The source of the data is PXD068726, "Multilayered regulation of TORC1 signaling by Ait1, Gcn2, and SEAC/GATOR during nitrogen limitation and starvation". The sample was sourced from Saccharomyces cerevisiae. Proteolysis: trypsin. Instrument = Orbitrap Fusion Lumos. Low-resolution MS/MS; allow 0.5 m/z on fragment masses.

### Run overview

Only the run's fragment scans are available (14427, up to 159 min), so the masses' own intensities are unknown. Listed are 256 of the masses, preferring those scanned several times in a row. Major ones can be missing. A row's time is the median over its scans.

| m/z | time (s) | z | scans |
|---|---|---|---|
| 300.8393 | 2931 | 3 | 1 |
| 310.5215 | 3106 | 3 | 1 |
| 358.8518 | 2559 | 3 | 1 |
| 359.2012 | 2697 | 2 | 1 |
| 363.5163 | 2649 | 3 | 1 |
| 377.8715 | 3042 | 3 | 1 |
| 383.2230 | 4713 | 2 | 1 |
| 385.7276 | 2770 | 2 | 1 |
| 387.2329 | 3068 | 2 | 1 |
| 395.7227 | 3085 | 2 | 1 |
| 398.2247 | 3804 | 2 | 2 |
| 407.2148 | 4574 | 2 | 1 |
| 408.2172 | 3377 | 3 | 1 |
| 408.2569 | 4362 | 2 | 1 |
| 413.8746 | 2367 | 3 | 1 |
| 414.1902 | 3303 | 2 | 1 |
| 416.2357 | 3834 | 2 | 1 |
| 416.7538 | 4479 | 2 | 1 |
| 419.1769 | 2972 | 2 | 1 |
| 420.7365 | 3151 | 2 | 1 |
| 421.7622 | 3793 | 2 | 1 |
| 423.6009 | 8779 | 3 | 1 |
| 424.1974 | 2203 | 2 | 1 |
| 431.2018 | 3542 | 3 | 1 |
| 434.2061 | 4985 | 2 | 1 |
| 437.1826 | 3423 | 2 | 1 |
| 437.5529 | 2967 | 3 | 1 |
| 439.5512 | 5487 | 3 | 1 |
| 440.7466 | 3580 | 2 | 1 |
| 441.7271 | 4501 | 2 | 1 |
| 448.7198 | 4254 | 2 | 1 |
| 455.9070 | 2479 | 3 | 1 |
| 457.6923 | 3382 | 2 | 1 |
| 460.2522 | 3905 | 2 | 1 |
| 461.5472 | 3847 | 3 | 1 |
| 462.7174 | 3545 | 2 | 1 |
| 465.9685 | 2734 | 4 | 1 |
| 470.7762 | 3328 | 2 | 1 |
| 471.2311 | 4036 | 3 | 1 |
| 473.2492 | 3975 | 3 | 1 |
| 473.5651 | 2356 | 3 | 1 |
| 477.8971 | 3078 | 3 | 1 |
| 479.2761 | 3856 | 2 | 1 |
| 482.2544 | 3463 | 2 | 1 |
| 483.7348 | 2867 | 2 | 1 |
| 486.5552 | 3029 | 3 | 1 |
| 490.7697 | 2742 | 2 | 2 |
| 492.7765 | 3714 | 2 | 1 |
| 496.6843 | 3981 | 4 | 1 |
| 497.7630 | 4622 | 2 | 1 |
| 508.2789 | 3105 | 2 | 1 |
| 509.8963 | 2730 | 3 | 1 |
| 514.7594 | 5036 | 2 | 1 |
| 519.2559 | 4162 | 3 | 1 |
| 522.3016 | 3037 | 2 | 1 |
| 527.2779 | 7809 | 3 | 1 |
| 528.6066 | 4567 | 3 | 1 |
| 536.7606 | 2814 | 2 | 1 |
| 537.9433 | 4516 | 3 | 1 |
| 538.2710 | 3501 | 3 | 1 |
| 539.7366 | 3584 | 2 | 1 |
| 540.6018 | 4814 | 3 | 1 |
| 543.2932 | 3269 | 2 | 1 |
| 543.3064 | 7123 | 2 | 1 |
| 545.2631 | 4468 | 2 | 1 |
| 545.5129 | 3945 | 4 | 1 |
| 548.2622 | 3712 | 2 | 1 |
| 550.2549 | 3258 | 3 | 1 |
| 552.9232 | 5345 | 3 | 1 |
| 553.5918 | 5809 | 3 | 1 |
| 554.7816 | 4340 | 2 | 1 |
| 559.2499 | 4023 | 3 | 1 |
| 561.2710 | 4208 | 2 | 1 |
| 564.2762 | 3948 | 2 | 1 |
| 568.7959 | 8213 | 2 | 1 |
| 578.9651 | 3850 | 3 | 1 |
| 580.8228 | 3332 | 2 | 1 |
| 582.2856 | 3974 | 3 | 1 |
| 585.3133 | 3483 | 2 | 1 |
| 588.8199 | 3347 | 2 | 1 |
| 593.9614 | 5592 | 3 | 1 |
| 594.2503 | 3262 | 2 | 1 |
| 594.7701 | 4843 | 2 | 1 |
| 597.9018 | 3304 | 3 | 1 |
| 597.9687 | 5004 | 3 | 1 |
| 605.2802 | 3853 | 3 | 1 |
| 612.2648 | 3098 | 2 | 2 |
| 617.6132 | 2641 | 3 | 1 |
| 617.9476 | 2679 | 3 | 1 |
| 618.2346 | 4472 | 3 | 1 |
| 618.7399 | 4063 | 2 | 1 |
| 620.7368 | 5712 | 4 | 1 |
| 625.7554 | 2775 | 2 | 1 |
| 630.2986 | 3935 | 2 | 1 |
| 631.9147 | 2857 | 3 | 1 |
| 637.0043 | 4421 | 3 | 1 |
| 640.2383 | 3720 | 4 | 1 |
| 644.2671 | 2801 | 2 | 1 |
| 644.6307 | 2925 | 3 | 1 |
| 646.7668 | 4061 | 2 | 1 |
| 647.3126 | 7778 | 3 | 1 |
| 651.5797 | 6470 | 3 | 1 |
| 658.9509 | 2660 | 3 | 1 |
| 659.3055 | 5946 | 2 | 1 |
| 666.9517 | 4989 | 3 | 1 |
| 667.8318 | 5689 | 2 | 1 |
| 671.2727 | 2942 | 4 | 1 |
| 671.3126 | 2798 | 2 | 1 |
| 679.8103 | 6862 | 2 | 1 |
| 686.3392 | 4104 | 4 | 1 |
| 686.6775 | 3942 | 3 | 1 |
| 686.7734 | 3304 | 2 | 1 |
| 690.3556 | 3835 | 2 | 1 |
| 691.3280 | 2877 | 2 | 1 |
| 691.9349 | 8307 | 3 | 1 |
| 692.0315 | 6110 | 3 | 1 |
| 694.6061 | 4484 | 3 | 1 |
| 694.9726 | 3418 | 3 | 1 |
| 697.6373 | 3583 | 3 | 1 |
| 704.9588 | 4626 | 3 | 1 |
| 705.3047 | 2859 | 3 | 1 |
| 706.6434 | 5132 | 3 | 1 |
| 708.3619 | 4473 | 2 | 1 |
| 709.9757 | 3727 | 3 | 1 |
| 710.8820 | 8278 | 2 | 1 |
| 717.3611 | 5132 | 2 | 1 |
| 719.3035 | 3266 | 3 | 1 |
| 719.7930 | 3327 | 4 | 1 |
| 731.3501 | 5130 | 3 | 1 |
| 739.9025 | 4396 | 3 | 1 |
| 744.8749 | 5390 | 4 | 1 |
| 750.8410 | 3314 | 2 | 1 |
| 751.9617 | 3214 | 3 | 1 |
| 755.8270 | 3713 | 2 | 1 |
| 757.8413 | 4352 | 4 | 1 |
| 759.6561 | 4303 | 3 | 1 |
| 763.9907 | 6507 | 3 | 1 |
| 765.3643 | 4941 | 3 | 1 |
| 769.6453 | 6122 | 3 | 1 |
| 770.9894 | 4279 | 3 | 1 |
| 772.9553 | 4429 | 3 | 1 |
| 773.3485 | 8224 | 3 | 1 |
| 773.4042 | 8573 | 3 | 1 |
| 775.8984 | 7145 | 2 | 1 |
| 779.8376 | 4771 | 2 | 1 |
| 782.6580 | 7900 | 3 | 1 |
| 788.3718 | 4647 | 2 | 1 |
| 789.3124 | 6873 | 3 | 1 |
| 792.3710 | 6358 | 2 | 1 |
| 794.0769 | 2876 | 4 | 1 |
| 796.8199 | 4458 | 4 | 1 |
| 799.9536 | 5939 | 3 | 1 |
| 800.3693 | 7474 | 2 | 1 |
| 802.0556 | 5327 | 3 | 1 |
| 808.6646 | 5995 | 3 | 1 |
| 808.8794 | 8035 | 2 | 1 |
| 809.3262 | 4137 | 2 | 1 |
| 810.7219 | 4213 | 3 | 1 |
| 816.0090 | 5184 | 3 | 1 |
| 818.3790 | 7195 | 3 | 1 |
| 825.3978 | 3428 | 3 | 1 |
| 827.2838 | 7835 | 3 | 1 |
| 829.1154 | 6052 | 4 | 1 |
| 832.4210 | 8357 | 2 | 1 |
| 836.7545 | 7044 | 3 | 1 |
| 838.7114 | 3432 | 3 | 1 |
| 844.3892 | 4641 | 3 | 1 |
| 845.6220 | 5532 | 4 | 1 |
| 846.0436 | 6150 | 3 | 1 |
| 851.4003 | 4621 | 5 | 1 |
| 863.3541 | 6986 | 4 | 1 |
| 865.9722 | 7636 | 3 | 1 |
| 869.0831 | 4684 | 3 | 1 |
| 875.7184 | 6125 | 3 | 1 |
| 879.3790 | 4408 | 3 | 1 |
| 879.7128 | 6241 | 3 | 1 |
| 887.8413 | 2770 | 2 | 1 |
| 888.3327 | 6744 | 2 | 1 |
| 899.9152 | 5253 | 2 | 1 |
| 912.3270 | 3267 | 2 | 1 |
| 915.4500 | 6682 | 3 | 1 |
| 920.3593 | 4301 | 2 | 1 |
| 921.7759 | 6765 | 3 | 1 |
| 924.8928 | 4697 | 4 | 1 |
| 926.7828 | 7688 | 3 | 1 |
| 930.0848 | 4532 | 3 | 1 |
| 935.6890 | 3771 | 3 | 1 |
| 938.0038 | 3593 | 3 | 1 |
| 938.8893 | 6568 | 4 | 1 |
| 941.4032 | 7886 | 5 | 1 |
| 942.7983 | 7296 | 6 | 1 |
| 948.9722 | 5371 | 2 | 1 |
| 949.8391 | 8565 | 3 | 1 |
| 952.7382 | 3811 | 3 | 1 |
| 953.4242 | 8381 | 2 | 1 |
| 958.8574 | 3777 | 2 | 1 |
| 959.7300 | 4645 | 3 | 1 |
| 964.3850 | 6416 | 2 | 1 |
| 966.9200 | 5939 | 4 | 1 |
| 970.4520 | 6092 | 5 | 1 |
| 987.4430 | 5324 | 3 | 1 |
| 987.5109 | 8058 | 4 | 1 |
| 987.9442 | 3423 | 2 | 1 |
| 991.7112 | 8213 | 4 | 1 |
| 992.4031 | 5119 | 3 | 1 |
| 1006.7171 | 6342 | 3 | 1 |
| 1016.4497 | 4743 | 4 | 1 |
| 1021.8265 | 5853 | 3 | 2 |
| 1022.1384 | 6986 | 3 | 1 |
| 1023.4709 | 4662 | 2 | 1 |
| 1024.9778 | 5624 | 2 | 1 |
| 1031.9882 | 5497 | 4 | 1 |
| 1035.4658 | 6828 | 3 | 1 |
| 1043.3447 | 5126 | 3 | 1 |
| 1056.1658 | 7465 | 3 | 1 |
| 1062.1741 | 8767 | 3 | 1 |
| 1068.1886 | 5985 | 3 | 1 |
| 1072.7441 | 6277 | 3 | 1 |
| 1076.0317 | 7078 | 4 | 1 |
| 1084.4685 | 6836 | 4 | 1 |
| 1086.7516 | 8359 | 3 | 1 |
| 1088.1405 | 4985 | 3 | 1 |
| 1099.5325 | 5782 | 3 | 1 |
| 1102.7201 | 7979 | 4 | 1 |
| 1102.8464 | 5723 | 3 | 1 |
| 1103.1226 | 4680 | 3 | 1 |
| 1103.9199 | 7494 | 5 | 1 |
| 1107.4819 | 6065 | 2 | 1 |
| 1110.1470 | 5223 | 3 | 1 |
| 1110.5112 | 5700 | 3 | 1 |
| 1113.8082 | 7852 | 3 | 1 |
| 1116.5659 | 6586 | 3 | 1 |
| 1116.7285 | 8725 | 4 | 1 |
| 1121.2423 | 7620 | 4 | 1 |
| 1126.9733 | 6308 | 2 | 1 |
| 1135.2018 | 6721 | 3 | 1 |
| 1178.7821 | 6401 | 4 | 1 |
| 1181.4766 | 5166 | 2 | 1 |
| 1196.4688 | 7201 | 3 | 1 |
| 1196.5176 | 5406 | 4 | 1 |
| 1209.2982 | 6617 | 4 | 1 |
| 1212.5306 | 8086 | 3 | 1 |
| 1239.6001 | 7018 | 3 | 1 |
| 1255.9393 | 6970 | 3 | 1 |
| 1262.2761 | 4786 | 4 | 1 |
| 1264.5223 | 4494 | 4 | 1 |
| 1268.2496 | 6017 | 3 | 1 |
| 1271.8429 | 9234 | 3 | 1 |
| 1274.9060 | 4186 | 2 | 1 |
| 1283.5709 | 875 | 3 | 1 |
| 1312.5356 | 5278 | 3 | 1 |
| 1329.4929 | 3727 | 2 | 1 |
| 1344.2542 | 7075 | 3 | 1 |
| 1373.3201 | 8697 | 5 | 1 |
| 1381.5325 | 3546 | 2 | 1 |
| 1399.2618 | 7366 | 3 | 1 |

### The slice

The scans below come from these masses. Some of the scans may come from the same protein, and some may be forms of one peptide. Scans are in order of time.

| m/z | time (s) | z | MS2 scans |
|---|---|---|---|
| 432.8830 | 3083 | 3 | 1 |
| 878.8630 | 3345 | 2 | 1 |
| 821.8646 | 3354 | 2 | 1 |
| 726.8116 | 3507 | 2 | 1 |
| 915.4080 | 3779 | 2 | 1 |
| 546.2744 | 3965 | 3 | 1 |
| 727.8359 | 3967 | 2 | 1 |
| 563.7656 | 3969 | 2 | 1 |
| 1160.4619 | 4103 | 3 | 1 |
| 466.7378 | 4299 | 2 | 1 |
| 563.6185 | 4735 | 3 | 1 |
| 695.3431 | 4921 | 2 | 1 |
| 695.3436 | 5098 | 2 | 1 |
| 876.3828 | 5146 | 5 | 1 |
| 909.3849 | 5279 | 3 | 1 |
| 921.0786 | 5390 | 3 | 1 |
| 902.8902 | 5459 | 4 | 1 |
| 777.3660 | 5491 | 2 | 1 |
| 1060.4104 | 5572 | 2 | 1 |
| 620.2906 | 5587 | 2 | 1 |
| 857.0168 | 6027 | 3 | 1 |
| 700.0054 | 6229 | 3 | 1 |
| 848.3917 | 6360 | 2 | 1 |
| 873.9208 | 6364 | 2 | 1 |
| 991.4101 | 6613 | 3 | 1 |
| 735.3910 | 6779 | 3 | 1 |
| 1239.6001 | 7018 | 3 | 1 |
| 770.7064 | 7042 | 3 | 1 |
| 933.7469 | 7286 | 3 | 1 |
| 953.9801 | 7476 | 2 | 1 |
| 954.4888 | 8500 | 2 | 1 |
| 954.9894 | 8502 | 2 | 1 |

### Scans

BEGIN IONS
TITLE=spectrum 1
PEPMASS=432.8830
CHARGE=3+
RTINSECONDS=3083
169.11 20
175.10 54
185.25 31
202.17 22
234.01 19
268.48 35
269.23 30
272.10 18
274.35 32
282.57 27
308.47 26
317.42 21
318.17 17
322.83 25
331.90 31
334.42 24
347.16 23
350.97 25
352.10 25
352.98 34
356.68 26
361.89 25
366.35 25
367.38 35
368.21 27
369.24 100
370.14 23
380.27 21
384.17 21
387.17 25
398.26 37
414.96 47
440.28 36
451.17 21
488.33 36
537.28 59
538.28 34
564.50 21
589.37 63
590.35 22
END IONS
Assignment: KRT[Phospho]LT[Phospho]PAPPR
ID confidence: very strong
Labelled peaks: 369.24 y3, 537.28 y5, 175.10 y1, 440.28 y4, 367.38 y7-H3PO4^2, 331.90 b5-H3PO4^2, 269.23 y5^2, 370.14 y3 isotope, 380.27 b6-H3PO4^2, 272.10 y2

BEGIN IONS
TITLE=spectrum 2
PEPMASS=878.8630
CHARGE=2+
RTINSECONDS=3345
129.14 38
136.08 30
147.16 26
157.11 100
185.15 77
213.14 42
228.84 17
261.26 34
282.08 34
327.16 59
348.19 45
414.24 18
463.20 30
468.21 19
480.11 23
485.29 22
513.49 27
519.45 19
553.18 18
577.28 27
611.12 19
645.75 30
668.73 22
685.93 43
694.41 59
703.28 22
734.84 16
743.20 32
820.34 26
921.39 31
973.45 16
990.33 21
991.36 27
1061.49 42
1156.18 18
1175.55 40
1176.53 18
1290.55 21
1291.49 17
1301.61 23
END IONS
Assignment: AISPDNAS[Phospho]TNENDSNK
ID confidence: moderate
Alternative assignments: AIS[Phospho]PDNASTNENDSNK [very weak]
Labelled peaks for the first candidate: 157.11 a2, 185.15 b2, 694.41 y13-H3PO4^2, 348.19 y3, 685.93 y12-H2O^2, 1061.49 y10-H3PO4, 1175.55 y11-H3PO4, 129.14 y1-H2O, 261.26 y2, 743.20 y13^2, 921.39 y8, 463.20 y4, 645.75 y12-H3PO4^2, 577.28 y5, 147.16 y1, 820.34 y7, 1290.55 y12-H3PO4, 990.33 y9-H3PO4, 1176.53 y11-H3PO4 isotope, 1291.49 y12-H3PO4 isotope

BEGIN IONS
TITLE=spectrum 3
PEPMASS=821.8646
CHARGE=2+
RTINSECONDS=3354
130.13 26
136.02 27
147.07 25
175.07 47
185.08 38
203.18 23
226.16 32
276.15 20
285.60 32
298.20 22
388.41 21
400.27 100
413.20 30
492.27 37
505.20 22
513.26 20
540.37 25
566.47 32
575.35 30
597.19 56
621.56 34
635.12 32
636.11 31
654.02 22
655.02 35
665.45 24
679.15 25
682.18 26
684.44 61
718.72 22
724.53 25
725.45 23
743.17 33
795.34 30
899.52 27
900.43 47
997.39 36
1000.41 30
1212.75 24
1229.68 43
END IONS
Assignment: TTIDNTSQSGAS[Phospho]PQR
ID confidence: very strong
Labelled peaks: 400.27 y3, 684.44 y7-H3PO4, 597.19 y6-H3PO4, 175.07 y1 or a2, 1229.68 y12-H3PO4, 185.08 b2-H2O, 997.39 y9, 413.20 b4-H2O, 1000.41 y10-H3PO4, 899.52 y9-H3PO4, 540.37 y5-H3PO4, 1212.75 y11, 203.18 b2, 298.20 b3-H2O

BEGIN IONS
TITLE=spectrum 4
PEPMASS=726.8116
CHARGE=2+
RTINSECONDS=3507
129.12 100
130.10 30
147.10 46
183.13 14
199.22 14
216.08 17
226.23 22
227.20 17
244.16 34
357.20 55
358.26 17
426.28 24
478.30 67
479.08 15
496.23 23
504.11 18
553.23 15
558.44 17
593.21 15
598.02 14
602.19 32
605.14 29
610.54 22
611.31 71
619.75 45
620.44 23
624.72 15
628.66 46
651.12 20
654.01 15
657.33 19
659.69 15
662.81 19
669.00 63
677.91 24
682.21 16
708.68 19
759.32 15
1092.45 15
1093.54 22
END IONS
Assignment: KDGTSSVSS[Phospho]S[Phospho]PIK
ID confidence: very weak
Alternative assignments: KDGTSSVS[Phospho]SS[Phospho]PIK [very weak]; KDGTSS[Phospho]VSSS[Phospho]PIK [very weak]; KDGTS[Phospho]SVSSS[Phospho]PIK [very weak]
Labelled peaks for the first candidate: 129.12 y1-H2O, 357.20 y3, 147.10 y1, 244.16 b2, 605.14 y11^2 or b12-H3PO4^2, 677.91 precursor-H3PO4^2, 426.28 y4-H3PO4, 226.23 b2-H2O, 657.33 b7-H2O, 662.81 y12^2, 216.08 a2, 358.26 y3 isotope, 593.21 y5-H3PO4, 654.01 b12^2 or y12-H2O^2

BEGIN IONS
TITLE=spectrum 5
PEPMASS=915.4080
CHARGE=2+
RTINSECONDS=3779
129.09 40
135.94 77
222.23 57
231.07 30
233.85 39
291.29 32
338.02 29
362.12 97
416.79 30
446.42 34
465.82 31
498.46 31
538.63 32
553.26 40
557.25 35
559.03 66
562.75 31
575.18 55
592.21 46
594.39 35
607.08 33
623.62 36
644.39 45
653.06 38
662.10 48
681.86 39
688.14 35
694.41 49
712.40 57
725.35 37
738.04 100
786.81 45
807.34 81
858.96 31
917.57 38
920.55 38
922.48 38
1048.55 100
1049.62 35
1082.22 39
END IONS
Assignment: SST[Phospho]PSNQQLNTTEAGSK
ID confidence: weak
Alternative assignments: S[Phospho]STPSNQQLNTTEAGSK [very weak]; SSTPS[Phospho]NQQLNTTEAGSK [very weak]; SS[Phospho]TPSNQQLNTTEAGSK [very weak]
Labelled peaks for the first candidate: 1048.55 y10, 738.04 y14^2, 362.12 y4, 807.34 y8, 592.21 y6, 129.09 y1-H2O, 233.85 y2, 920.55 y9, 1049.62 y10 isotope, 291.29 y3, 338.02 b3-H2O

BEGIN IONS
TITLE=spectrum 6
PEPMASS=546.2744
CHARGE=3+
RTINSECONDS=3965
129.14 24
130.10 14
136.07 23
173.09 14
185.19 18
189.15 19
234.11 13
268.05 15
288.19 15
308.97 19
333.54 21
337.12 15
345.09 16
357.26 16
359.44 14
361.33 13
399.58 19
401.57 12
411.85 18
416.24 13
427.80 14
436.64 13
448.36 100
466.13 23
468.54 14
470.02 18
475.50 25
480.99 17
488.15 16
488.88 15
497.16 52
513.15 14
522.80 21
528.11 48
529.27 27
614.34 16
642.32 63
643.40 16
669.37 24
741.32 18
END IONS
Assignment: TSRAPEVEAS[Phospho]PVVSK
ID confidence: very strong
Labelled peaks: 448.36 y8^2, 642.32 b6, 669.37 y7-H3PO4, 129.14 y1-H2O, 189.15 b2, 741.32 b7, 643.40 b6 isotope, 345.09 b3, 513.15 b5, 173.09 b3^2, 416.24 b4, 234.11 y2

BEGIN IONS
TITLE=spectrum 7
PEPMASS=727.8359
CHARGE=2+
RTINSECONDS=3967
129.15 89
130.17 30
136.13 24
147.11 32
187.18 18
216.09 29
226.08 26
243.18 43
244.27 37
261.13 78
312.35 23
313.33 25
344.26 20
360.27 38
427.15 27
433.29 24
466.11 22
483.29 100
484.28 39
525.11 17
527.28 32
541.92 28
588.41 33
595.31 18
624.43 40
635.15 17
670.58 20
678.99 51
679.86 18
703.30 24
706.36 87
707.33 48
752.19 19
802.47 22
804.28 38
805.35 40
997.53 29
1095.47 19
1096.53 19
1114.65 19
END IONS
Assignment: KNS[Phospho]DQVDLDVNK
ID confidence: very strong
Labelled peaks: 129.15 y1-H2O, 261.13 y2, 678.99 precursor-H3PO4^2, 243.18 b2, 360.27 y3, 588.41 y5, 147.11 y1, 997.53 b9-H3PO4, 427.15 b4-H3PO4, 226.08 b2-NH3, 703.30 y6, 312.35 b3-H3PO4, 466.11 y8^2, 802.47 y7, 1095.47 b9, 752.19 b6, 1114.65 y10-H3PO4, 525.11 b4, 635.15 b5-H2O

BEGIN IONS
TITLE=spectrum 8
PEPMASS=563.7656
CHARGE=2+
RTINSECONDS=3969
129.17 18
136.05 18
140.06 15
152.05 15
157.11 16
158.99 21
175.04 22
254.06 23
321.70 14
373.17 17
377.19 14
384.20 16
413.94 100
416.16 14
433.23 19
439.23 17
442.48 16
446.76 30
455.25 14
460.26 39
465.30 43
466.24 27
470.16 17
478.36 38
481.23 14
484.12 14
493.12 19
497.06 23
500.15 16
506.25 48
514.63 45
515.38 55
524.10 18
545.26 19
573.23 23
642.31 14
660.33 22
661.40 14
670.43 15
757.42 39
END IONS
Assignment: TTS[Phospho]PSLSPTR
ID confidence: moderate
Alternative assignments: TT[Phospho]SPSLSPTR [very weak]; T[Phospho]TSPSLSPTR [very weak]
Labelled peaks for the first candidate: 413.94 y8-H3PO4^2, 514.63 precursor-H3PO4^2, 460.26 y4, 757.42 y7, 573.23 y5, 660.33 y6, 175.04 y1 or a2, 373.17 y3, 157.11 y1-H2O, 642.31 y6-H2O

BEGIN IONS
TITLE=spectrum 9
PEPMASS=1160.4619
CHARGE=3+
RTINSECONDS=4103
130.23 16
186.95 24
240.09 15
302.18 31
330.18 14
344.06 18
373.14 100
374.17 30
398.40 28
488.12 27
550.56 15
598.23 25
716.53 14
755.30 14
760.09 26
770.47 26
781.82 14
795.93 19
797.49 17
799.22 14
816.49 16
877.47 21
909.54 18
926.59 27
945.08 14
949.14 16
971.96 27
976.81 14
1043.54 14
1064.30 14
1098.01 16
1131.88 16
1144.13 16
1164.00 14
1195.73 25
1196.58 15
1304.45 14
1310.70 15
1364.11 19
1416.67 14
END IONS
Assignment: ADDDVSNNDEEVEN[Deamidated]GLDHGNS[Phospho]NDRNNADPEK
ID confidence: very weak
Alternative assignments: ADDDVSN[Deamidated]NDEEVENGLDHGNS[Phospho]NDRNNADPEK [very weak]; ADDDVSNN[Deamidated]DEEVENGLDHGNS[Phospho]NDRNNADPEK [very weak]; ADDDVSNNDEEVENGLDHGNS[Phospho]NDRN[Deamidated]NADPEK [very weak]
Labelled peaks for the first candidate: 373.14 y3, 302.18 b3 or b6^2, 374.17 y3 isotope, 488.12 y4, 186.95 b2, 976.81 b18-NH3^2 or b18-H2O^2

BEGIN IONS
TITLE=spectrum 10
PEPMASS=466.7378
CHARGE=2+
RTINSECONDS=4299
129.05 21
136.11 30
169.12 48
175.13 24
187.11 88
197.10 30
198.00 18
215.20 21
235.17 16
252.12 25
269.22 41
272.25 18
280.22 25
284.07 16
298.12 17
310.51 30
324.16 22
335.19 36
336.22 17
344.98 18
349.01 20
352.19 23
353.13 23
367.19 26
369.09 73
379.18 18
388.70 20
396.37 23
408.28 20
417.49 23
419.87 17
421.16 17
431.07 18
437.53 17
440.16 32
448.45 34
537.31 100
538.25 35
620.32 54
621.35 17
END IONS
Against scan 1, the neutral mass is about 364.17 Da lighter. The peaks in common include that scan's y1, y2, y3, y4, y5 and y5^2.
Assignment: TLT[Phospho]PAPPR
ID confidence: strong
Alternative assignments: T[Phospho]LTPAPPR [very weak]
Labelled peaks for the first candidate: 537.31 y5, 187.11 a2, 369.09 y3, 620.32 y6-H3PO4, 269.22 y5^2, 538.25 y5 isotope, 440.16 y4, 197.10 b2-H2O, 175.13 y1, 352.19 y3-NH3, 215.20 b2, 272.25 y2, 298.12 b3-H3PO4, 621.35 y6-H3PO4 isotope

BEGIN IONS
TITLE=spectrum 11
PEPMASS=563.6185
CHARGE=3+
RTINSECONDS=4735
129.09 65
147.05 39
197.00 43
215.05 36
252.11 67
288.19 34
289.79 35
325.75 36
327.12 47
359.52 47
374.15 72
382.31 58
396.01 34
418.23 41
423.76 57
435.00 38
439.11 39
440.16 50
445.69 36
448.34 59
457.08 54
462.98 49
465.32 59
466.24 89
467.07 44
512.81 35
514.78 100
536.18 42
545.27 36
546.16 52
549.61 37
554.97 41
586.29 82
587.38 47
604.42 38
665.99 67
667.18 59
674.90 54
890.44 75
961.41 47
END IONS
Assignment: S[Phospho]VSKPNAPLEPDNIK
ID confidence: moderate
Alternative assignments: SVS[Phospho]KPNAPLEPDNIK [very weak]
Labelled peaks for the first candidate: 586.29 y5, 374.15 y3, 129.09 y1-H2O, 147.05 y1, 604.42 y11^2

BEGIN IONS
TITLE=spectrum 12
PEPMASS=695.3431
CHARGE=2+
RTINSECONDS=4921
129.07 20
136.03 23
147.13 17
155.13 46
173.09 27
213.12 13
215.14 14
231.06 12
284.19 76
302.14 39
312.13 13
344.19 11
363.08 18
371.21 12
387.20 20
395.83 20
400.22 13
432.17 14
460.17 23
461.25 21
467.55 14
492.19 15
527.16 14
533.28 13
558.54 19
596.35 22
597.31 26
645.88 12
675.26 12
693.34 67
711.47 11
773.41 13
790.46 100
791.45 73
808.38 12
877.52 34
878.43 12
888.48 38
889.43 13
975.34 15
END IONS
Assignment: ATEISPPPVS[Phospho]PSK
ID confidence: moderate
Alternative assignments: ATEISPPPVSPS[Phospho]K [very weak]
Labelled peaks for the first candidate: 790.46 y8-H3PO4, 284.19 b3-H2O, 693.34 y7-H3PO4, 155.13 b2-H2O, 302.14 b3, 888.48 y8, 877.52 y9-H3PO4, 173.09 b2, 597.31 y5, 596.35 y6-H3PO4, 395.83 y8-H3PO4^2, 129.07 y1-H2O, 387.20 a4, 147.13 y1, 975.34 y9, 889.43 y8 isotope, 400.22 y4-H3PO4, 773.41 y7-H2O, 878.43 y9-H3PO4 isotope

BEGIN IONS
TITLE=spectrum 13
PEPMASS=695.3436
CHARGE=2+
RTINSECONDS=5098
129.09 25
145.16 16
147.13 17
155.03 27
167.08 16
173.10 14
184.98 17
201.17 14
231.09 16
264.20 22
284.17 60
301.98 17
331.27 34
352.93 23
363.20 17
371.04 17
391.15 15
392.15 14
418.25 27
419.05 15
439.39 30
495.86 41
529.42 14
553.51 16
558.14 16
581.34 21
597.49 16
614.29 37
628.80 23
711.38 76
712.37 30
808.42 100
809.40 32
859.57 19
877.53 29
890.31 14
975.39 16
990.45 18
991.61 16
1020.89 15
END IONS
Assignment: ATEIS[Phospho]PPPVSPSK
ID confidence: very strong
Labelled peaks: 808.42 y8, 711.38 y7, 284.17 b3-H2O, 495.86 y10-H3PO4^2, 614.29 y6, 331.27 y3, 809.40 y8 isotope, 439.39 y9-H3PO4^2, 712.37 y7 isotope, 877.53 y9-H3PO4, 155.03 b2-H2O, 418.25 y4, 129.09 y1-H2O, 581.34 b6-H3PO4, 990.45 y10-H3PO4, 301.98 b3, 147.13 y1, 145.16 a2, 975.39 y9, 173.10 b2

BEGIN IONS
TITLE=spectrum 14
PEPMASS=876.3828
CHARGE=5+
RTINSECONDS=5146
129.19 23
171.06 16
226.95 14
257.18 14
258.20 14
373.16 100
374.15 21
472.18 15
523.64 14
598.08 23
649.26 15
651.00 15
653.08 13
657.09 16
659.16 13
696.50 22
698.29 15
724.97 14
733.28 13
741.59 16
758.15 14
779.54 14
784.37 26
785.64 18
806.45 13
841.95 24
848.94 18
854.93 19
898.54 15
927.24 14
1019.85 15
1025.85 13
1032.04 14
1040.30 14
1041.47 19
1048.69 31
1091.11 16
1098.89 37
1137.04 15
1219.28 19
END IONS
Assignment: IGS[Phospho]SADVIRADDDVSNNDEEVENGLDHGNSNDRNNADPEK as its M+1 isotope
ID confidence: weak
Alternative assignments: IGSS[Phospho]ADVIRADDDVSNNDEEVENGLDHGNSNDRNNADPEK as its M+1 isotope [very weak]
Labelled peaks for the first candidate: 373.16 y3, 1048.69 y19^2, 784.37 y14^2, 841.95 y15^2, 129.19 y1-H2O, 374.15 y3 isotope, 1041.47 y9-NH3, 171.06 b2, 698.29 b13^2, 472.18 y8^2, 649.26 b13-H3PO4^2, 898.54 y16^2, 1040.30 b29^3 or y9-H2O, 258.20 y2-H2O

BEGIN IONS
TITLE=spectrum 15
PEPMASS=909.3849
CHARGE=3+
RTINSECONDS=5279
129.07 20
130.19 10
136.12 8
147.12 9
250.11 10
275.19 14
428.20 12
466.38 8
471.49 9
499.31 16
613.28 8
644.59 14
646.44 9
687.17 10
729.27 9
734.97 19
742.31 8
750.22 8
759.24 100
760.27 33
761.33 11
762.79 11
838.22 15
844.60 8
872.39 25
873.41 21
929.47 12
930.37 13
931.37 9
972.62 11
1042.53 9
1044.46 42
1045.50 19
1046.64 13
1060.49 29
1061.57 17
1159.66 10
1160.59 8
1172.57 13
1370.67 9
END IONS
Assignment: RDAETADIGDQS[Phospho]EVESDT[Phospho]EELKK as its M+1 isotope
ID confidence: moderate
Alternative assignments: RDAETADIGDQS[Phospho]EVES[Phospho]DTEELKK as its M+1 isotope [very weak]
Labelled peaks for the first candidate: 759.24 b7, 1044.46 b10, 760.27 b7 isotope, 1060.49 y9-H3PO4, 872.39 b8, 129.07 a1 or y1-H2O, 734.97 b13^2, 1045.50 b10 isotope, 1061.57 y9-H3PO4 isotope, 499.31 y4-H2O, 275.19 y2, 1172.57 b11, 929.47 b9, 1159.66 y10-H3PO4, 646.44 y5, 147.12 y1, 1370.67 b13-H3PO4, 742.31 b7-NH3, 466.38 y8-H3PO4^2, 1160.59 y10-H3PO4 isotope, 136.12 b2^2

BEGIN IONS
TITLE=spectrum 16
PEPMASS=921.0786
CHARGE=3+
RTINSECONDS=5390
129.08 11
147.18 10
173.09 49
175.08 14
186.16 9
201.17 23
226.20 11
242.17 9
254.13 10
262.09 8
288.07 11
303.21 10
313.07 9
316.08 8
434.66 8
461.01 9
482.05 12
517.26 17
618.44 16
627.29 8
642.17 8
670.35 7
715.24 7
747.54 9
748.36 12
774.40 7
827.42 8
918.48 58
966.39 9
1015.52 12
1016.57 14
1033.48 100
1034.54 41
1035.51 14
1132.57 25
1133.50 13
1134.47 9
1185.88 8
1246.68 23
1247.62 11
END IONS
Assignment: SLSPKES[Phospho]NSNEDFNVDGNETTLQR
ID confidence: weak
Alternative assignments: SLS[Phospho]PKESNSNEDFNVDGNETTLQR [very weak]; SLSPKESNS[Phospho]NEDFNVDGNETTLQR [very weak]
Labelled peaks for the first candidate: 1033.48 y9, 918.48 y8, 173.09 a2, 1034.54 y9 isotope, 1132.57 y10, 201.17 b2, 1246.68 y11, 517.26 y4, 618.44 y5, 175.08 y1, 1016.57 y9-NH3, 1133.50 y10 isotope, 1015.52 y9-H2O, 1247.62 y11 isotope, 288.07 b3, 303.21 y2, 747.54 y6, 627.29 b11^2, 642.17 b6

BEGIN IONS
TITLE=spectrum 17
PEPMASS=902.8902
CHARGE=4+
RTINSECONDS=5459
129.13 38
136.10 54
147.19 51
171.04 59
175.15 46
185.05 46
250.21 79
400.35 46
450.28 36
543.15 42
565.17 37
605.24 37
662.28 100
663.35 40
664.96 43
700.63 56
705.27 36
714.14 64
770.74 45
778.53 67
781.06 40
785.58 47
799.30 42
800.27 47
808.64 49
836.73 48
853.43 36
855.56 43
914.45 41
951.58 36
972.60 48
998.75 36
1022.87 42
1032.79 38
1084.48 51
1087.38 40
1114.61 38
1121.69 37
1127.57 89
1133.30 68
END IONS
Assignment: IGSS[Phospho]ADVIRADDDVSNNDEEVENGLDHGNSNDR
ID confidence: very weak
Alternative assignments: IGS[Phospho]SADVIRADDDVSNNDEEVENGLDHGNSNDR [very weak]; IGSSADVIRADDDVS[Phospho]NNDEEVENGLDHGNSNDR [very weak]
Labelled peaks for the first candidate: 662.28 y6, 778.53 y14^2, 171.04 b2, 1084.48 y10, 400.35 y7^2, 175.15 y1, 799.30 y7, 914.45 y8, 663.35 y6 isotope, 605.24 y5

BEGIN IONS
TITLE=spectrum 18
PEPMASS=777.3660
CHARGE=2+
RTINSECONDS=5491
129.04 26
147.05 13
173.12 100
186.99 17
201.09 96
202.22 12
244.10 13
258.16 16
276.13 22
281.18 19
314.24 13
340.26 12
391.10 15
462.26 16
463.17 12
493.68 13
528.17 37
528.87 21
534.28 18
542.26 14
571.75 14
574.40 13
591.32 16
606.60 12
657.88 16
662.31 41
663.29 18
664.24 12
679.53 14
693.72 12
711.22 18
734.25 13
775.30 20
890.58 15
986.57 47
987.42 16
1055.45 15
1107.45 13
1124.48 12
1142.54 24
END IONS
Assignment: TVISS[Phospho]PNIAEADEK
ID confidence: moderate
Alternative assignments: TVIS[Phospho]SPNIAEADEK [very weak]
Labelled peaks for the first candidate: 173.12 a2, 201.09 b2, 986.57 y9, 662.31 y6, 528.17 y10-H3PO4^2, 129.04 y1-H2O, 1142.54 y11-H3PO4, 276.13 y2, 775.30 y7, 663.29 y6 isotope, 591.32 y5, 462.26 y4, 258.16 y2-H2O, 987.42 y9 isotope, 391.10 y3, 1055.45 y10-H3PO4, 571.75 y11-H3PO4^2, 314.24 b3, 493.68 y9^2, 147.05 y1

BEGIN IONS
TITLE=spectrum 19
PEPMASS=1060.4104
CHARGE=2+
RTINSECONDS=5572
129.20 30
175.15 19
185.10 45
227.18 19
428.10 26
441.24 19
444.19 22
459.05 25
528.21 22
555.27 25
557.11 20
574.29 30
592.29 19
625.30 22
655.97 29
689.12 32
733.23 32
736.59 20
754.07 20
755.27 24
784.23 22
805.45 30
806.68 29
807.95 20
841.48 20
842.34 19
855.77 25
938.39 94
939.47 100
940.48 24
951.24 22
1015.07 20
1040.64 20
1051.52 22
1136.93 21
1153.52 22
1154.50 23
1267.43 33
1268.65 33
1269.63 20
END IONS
Assignment: EY[Phospho]SDNYNNTPSFESSER as its M+1 isotope
ID confidence: weak
Alternative assignments: EYS[Phospho]DNYNNTPSFESSER as its M+1 isotope [very weak]
Labelled peaks for the first candidate: 938.39 y8, 1267.43 y11, 689.12 b5, 1153.52 y10, 625.30 y11-H2O^2, 841.48 y7, 754.07 y6, 557.11 b4-H2O, 175.15 y1

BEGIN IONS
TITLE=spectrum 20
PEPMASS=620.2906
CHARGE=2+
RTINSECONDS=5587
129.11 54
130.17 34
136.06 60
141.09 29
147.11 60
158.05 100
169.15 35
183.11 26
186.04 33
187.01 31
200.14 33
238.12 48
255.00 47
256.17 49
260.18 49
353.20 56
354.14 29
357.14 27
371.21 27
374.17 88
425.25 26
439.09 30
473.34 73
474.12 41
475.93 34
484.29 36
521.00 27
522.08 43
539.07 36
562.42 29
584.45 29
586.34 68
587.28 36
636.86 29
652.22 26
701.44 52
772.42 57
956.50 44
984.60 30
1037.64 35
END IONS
Assignment: NAS[Phospho]DADIVNIK
ID confidence: very strong
Labelled peaks: 158.05 a2, 374.17 y3, 473.34 y4, 586.34 y5, 147.11 y1, 772.42 y7, 353.20 b3, 129.11 y1-H2O, 701.44 y6, 260.18 y2, 255.00 b3-H3PO4, 956.50 y9-H3PO4, 539.07 b5, 186.04 b2, 357.14 y3-NH3, 521.00 b5-H2O

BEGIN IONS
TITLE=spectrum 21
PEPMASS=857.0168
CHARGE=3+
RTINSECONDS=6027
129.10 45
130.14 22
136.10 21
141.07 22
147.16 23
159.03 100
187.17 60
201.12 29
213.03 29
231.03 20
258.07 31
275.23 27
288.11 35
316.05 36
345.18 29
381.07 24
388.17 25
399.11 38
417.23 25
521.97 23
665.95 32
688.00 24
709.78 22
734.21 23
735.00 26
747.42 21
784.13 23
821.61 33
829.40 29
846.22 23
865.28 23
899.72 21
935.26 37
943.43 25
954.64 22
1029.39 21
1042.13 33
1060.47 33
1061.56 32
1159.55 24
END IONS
Assignment: DAETADIGDQS[Phospho]EVES[Phospho]DTEELKK
ID confidence: strong
Alternative assignments: DAETADIGDQS[Phospho]EVESDT[Phospho]EELKK [very weak]
Labelled peaks for the first candidate: 159.03 a2, 187.17 b2, 129.10 y1-H2O, 399.11 b4-H2O, 935.26 y16-H3PO4^2, 316.05 b3, 288.11 a3, 1060.47 y9-H3PO4, 275.23 y2, 388.17 y3, 417.23 b4, 1159.55 y10-H3PO4, 147.16 y1, 1029.39 y8, 747.42 y6

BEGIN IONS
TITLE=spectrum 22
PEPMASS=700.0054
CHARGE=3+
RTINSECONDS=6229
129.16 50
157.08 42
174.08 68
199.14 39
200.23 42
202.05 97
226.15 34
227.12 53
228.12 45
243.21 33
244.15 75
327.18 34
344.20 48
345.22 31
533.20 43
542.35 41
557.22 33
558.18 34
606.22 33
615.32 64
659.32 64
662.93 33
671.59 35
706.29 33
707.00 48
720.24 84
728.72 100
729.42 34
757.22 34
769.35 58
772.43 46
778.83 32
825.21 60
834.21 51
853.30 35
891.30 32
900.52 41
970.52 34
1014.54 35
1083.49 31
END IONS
Assignment: NSDQVDLDVNKLTNVTS[Phospho]R
ID confidence: strong
Alternative assignments: NSDQVDLDVNKLTNVT[Phospho]SR [very weak]
Labelled peaks for the first candidate: 202.05 b2, 720.24 y12^2, 244.15 y2-H3PO4, 174.08 a2, 659.32 b6, 772.43 b7, 157.08 y1-H2O, 542.35 y4, 671.59 b12^2, 757.22 y6, 557.22 y9^2, 778.83 b14^2 or y14-H3PO4^2, 891.30 y15^2

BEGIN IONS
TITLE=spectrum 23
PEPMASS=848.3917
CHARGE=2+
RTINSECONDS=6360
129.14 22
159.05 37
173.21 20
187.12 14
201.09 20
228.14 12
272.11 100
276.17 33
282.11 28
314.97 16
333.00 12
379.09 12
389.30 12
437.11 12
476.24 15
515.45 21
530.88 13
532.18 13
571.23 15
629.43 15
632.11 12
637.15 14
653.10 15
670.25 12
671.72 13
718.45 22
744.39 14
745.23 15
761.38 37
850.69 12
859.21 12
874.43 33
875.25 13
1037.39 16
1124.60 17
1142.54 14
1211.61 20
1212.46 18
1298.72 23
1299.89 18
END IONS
Assignment: VSLSSSYIDQYT[Phospho]PR
ID confidence: very strong
Labelled peaks: 272.11 y2 or a3, 761.38 y6-H3PO4, 159.05 a2, 874.43 y7-H3PO4, 282.11 b3-H2O, 1298.72 y11-H3PO4, 1211.61 y10-H3PO4, 1299.89 y11-H3PO4 isotope, 1212.46 y10-H3PO4 isotope, 1124.60 y9-H3PO4, 1037.39 y8-H3PO4, 187.12 b2, 744.39 y5, 875.25 y7-H3PO4 isotope, 859.21 y6

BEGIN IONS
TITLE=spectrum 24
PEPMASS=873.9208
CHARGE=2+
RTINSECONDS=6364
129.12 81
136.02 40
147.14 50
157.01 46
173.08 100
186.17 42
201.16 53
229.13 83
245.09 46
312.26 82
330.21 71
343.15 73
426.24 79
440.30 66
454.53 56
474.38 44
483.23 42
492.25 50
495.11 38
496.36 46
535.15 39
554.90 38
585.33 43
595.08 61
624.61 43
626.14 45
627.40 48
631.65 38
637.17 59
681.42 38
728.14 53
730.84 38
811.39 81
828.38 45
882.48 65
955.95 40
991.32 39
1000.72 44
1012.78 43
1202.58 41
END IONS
Assignment: LDTVSDYAASVTT[Phospho]PVK
ID confidence: strong
Alternative assignments: LDTVSDYAASVT[Phospho]TPVK [very weak]
Labelled peaks for the first candidate: 229.13 b2, 312.26 b3-H2O, 811.39 y7, 129.12 y1-H2O, 426.24 y4-H3PO4, 343.15 y3, 330.21 b3, 882.48 y8, 201.16 a2, 147.14 y1, 136.02 immonium Y

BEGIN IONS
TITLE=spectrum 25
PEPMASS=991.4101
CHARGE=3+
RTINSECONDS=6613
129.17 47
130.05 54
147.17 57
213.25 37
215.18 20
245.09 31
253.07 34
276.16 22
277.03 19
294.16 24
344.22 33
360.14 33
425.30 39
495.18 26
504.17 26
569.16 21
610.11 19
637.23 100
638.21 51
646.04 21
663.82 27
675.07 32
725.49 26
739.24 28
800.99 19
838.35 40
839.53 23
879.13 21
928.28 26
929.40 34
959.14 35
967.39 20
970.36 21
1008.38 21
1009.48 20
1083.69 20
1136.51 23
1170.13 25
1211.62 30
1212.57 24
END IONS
Assignment: IEDHDEVEDEVDES[Phospho]DKEEIPDMFK
ID confidence: very strong
Labelled peaks: 637.23 y5, 147.17 y1, 130.05 y1-NH3, 638.21 y5 isotope, 129.17 y1-H2O, 838.35 b7, 425.30 y3, 213.25 y3^2, 959.14 precursor-H3PO4^3, 739.24 b6, 495.18 b4, 725.49 y12-H3PO4^2, 294.16 y2, 1136.51 y9, 839.53 b7 isotope, 276.16 y2-H2O, 1008.38 y8, 215.18 a2, 967.39 b8, 610.11 b5

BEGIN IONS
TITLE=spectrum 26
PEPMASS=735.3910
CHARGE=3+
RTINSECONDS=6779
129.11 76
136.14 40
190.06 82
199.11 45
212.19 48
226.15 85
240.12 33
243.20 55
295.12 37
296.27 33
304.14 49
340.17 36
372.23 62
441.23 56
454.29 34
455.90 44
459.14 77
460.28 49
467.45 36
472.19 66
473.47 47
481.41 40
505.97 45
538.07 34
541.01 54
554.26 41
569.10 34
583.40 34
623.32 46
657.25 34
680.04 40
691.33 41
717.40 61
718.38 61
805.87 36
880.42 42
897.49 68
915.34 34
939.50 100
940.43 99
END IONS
Assignment: TPNQIIELEKPSTLS[Phospho]PLSR as its M+1 isotope
ID confidence: moderate
Alternative assignments: TPNQIIELEKPSTLSPLS[Phospho]R as its M+1 isotope [very weak]
Labelled peaks for the first candidate: 940.43 y8, 472.19 y4, 441.23 b4, 199.11 b2, 554.26 b5, 295.12 b3-H2O, 583.40 y10^2

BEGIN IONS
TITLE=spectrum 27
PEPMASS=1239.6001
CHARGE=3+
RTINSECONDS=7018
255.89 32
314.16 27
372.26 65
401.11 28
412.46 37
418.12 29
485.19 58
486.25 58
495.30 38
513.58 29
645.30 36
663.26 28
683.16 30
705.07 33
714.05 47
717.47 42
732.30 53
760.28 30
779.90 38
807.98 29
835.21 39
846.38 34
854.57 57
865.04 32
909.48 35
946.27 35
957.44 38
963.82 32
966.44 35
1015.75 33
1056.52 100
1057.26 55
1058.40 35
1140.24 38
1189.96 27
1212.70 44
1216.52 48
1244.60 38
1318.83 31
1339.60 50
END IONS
Assignment: TNRIPSANYNISNQQSGFVNSISS[Phospho]PNLSNLENR as its M+1 isotope
ID confidence: moderate
Alternative assignments: TNRIPSANYNISNQQSGFVNSIS[Phospho]SPNLSNLENR as its M+1 isotope [very weak]
Labelled peaks for the first candidate: 1056.52 y9, 372.26 b3, 485.19 b4, 732.30 y6, 1244.60 b11, 645.30 y5, 418.12 y3, 401.11 y3-NH3, 663.26 y12-H3PO4^2, 314.16 y5-H2O^2

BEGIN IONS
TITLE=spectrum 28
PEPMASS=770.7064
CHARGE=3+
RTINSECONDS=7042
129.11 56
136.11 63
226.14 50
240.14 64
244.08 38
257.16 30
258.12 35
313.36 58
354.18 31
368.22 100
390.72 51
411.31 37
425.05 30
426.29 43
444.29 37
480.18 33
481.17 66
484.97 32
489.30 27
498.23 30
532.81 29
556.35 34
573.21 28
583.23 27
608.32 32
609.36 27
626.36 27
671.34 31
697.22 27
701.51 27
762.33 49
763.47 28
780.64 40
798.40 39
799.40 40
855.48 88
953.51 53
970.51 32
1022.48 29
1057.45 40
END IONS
Assignment: QQQLQATLENSDGPQFLS[Phospho]PK as its M+1 isotope
ID confidence: very strong
Labelled peaks: 368.22 b3-NH3, 855.48 y8-H3PO4, 240.14 b2-NH3, 129.11 y1-H2O, 953.51 y8, 226.14 y2-H2O, 426.29 y4-H3PO4, 799.40 y6, 798.40 b7, 244.08 y2, 411.31 y3, 970.51 y9-H3PO4, 608.32 b5-H2O, 671.34 y5, 257.16 b2, 498.23 b4, 1022.48 b9-H2O, 701.51 y6-H3PO4, 626.36 b5

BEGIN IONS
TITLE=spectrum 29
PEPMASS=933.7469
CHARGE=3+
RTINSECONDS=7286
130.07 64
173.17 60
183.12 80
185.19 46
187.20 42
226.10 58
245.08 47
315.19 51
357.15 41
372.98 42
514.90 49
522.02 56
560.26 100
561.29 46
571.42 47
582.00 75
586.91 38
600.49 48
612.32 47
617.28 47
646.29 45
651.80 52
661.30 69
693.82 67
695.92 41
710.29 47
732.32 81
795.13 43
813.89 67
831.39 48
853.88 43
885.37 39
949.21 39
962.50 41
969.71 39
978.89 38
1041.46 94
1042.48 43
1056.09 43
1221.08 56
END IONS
Assignment: TAAEEDPDTSGMELT[Phospho]EPIVATPDSNK as its M+1 isotope
ID confidence: weak
Alternative assignments: TAAEEDPDTS[Phospho]GMELTEPIVATPDSNK as its M+1 isotope [very weak]; TAAEEDPDT[Phospho]SGMELTEPIVATPDSNK as its M+1 isotope [very weak]
Labelled peaks for the first candidate: 560.26 y5, 1041.46 y10, 732.32 y7, 661.30 y6, 173.17 b2, 226.10 b3-H2O, 831.39 y8, 617.28 b6, 561.29 y5 isotope, 1042.48 y10 isotope

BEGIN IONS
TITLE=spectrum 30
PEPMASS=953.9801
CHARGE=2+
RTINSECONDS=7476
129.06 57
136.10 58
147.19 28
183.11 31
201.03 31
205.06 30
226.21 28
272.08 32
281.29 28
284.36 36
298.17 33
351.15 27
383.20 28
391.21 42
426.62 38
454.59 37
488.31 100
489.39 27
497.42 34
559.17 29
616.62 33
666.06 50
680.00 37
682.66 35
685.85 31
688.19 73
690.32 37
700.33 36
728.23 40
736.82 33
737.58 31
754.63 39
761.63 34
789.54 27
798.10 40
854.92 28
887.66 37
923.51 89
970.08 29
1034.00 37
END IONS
Assignment: LSAYPPSTS[Phospho]PPLQPPFK
ID confidence: moderate
Alternative assignments: LSAYPPS[Phospho]TSPPLQPPFK [very weak]; LSAYPPST[Phospho]SPPLQPPFK [very weak]
Labelled peaks for the first candidate: 488.31 y4, 923.51 y8, 136.10 immonium Y, 129.06 y1-H2O, 391.21 y3, 736.82 y13^2, 272.08 b3, 201.03 b2, 183.11 b2-H2O, 147.19 y1, 489.39 y4 isotope

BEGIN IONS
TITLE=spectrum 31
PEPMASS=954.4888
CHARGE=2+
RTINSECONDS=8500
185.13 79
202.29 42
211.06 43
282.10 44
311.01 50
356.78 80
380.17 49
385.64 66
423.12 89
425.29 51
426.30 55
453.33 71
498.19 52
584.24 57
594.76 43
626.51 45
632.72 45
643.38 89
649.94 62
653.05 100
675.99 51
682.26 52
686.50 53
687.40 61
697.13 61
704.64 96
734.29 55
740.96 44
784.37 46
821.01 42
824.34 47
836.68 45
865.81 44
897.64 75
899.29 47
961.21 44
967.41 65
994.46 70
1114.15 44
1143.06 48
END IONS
Assignment: SNVGAGSLLDPLPYS[Phospho]PLK
ID confidence: weak
Alternative assignments: SNVGAGSLLDPLPY[Phospho]SPLK [very weak]
Labelled peaks for the first candidate: 185.13 b2-NH3, 897.64 y7, 994.46 y8, 687.40 y5, 426.30 y4-H3PO4, 686.50 b8 or y6-H3PO4, 784.37 y6, 202.29 b2

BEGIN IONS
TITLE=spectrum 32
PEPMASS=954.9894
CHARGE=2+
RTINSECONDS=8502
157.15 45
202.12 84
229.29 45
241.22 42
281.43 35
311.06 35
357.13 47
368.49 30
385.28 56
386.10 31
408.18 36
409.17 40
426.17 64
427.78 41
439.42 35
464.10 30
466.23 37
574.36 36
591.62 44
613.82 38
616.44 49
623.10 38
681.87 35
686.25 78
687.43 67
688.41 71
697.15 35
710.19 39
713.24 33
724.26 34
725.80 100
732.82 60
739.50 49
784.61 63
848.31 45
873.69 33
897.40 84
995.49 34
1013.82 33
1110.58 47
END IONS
Assignment: SNVGAGSLLDPLPYS[Phospho]PLK as its M+1 isotope
ID confidence: very weak
Alternative assignments: SNVGAGSLLDPLPY[Phospho]SPLK as its M+1 isotope [very weak]
Labelled peaks for the first candidate: 897.40 y7, 202.12 b2, 686.25 b8, 426.17 y4-H3PO4, 784.61 y6, 357.13 y3

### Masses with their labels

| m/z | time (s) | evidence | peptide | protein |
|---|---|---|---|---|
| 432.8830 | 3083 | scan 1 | KRT[Phospho]LT[Phospho]PAPPR | NHA1 |
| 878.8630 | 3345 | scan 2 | AISPDNAS[Phospho]TNENDSNK (site uncertain) | UBR2 |
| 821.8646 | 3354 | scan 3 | TTIDNTSQSGAS[Phospho]PQR | YLL032C |
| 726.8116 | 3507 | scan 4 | KDGTSSVSS[Phospho]S[Phospho]PIK (only a guess) | SWI5, if the peptide is right |
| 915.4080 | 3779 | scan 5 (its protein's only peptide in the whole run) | SST[Phospho]PSNQQLNTTEAGSK (site uncertain) | LAM4 (rests on one peptide) |
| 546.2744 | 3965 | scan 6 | TSRAPEVEAS[Phospho]PVVSK | XRS2 |
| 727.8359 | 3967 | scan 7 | KNS[Phospho]DQVDLDVNK | MCH4 |
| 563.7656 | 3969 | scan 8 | TTS[Phospho]PSLSPTR (site uncertain) | UBR2 |
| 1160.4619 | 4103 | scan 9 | ADDDVSNNDEEVEN[Deamidated]GLDHGNS[Phospho]NDRNNADPEK (only a guess) | TOM1, if the peptide is right |
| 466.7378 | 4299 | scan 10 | TLT[Phospho]PAPPR (site uncertain) | NHA1 |
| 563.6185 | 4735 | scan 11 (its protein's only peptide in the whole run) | S[Phospho]VSKPNAPLEPDNIK (site uncertain) | SNT1 (rests on one peptide) |
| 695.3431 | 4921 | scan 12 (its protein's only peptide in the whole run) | ATEISPPPVS[Phospho]PSK (site uncertain) | GFD1 (rests on one peptide) |
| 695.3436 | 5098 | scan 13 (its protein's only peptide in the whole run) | ATEIS[Phospho]PPPVSPSK | GFD1 (rests on one peptide) |
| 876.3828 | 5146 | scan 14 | IGS[Phospho]SADVIRADDDVSNNDEEVENGLDHGNSNDRNNADPEK as its M+1 isotope (site uncertain) | TOM1 |
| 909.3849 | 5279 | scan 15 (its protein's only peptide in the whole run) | RDAETADIGDQS[Phospho]EVESDT[Phospho]EELKK as its M+1 isotope (site uncertain) | MAK11 (rests on one peptide) |
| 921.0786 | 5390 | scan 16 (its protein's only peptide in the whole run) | SLSPKES[Phospho]NSNEDFNVDGNETTLQR (site uncertain) | YMR253C (rests on one peptide) |
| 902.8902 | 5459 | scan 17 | IGSS[Phospho]ADVIRADDDVSNNDEEVENGLDHGNSNDR (site uncertain) | TOM1 |
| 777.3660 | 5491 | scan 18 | TVISS[Phospho]PNIAEADEK (site uncertain) | XRS2 |
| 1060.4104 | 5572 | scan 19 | EY[Phospho]SDNYNNTPSFESSER as its M+1 isotope (site uncertain) | NHA1 |
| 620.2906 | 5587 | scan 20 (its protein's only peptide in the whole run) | NAS[Phospho]DADIVNIK | LDB16 (rests on one peptide) |
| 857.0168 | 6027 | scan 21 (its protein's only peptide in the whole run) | DAETADIGDQS[Phospho]EVES[Phospho]DTEELKK (site uncertain) | MAK11 (rests on one peptide) |
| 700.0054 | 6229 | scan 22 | NSDQVDLDVNKLTNVTS[Phospho]R (site uncertain) | MCH4 |
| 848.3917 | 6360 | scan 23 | VSLSSSYIDQYT[Phospho]PR | SWI5 |
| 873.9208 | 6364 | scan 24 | LDTVSDYAASVTT[Phospho]PVK (site uncertain) | SPC105 |
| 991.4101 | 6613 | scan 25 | IEDHDEVEDEVDES[Phospho]DKEEIPDMFK | TOM1 |
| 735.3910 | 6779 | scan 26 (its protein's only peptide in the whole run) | TPNQIIELEKPSTLS[Phospho]PLSR as its M+1 isotope (site uncertain) | STE5 (rests on one peptide) |
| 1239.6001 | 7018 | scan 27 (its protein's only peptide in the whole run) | TNRIPSANYNISNQQSGFVNSISS[Phospho]PNLSNLENR as its M+1 isotope (site uncertain) | PAM1 (rests on one peptide) |
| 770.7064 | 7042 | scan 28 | QQQLQATLENSDGPQFLS[Phospho]PK as its M+1 isotope | SWI5 |
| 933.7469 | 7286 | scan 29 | TAAEEDPDTSGMELT[Phospho]EPIVATPDSNK as its M+1 isotope (site uncertain) | SPC105 |
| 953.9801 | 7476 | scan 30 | LSAYPPSTS[Phospho]PPLQPPFK (site uncertain) | YAK1 |
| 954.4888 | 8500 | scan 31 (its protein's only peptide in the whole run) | SNVGAGSLLDPLPYS[Phospho]PLK (site uncertain) | HCM1 (rests on one peptide) |
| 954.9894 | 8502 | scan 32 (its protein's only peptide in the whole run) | SNVGAGSLLDPLPYS[Phospho]PLK as its M+1 isotope (only a guess) | HCM1, if the peptide is right (rests on one peptide) |

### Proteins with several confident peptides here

- Scans 1, 10 and 19: 3 peptides of Na(+)/H(+) antiporter (NHA1, Q99271). These scans cover residues 627-643 and 872-881 of its 985 residues.
- Scans 2 and 8: 2 peptides of E3 ubiquitin-protein ligase UBR2 (UBR2, Q07963). These scans cover residues 710-725 and 1216-1225 of its 1872 residues.
- Scans 6 and 18: 2 peptides of DNA repair protein XRS2 (XRS2, P33301). These scans cover residues 340-354 and 401-414 of its 854 residues.
- Scans 7 and 22: 2 peptides of Probable transporter MCH4 (MCH4, Q08268). These scans cover residues 54-72 of its 501 residues.
- Scans 14, 17 and 25: 3 peptides of E3 ubiquitin-protein ligase TOM1 (TOM1, Q03280). These scans cover residues 1877-1900 and 2404-2443 of its 3268 residues. Scan 9 may belong here too.
- Scans 15 and 21: 2 peptides of Protein MAK11 (MAK11, P20484). These scans cover residues 365-387 of its 414 residues.
- Scans 23 and 28: 2 peptides of Transcriptional factor SWI5 (SWI5, P08153). These scans cover residues 208-227 and 407-420 of its 709 residues. Scan 4 may belong here too.
- Scans 24 and 29: 2 peptides of Outer kinetochore KNL1 complex subunit SPC105 (SPC105, P53148). These scans cover residues 135-160 and 344-359 of its 917 residues.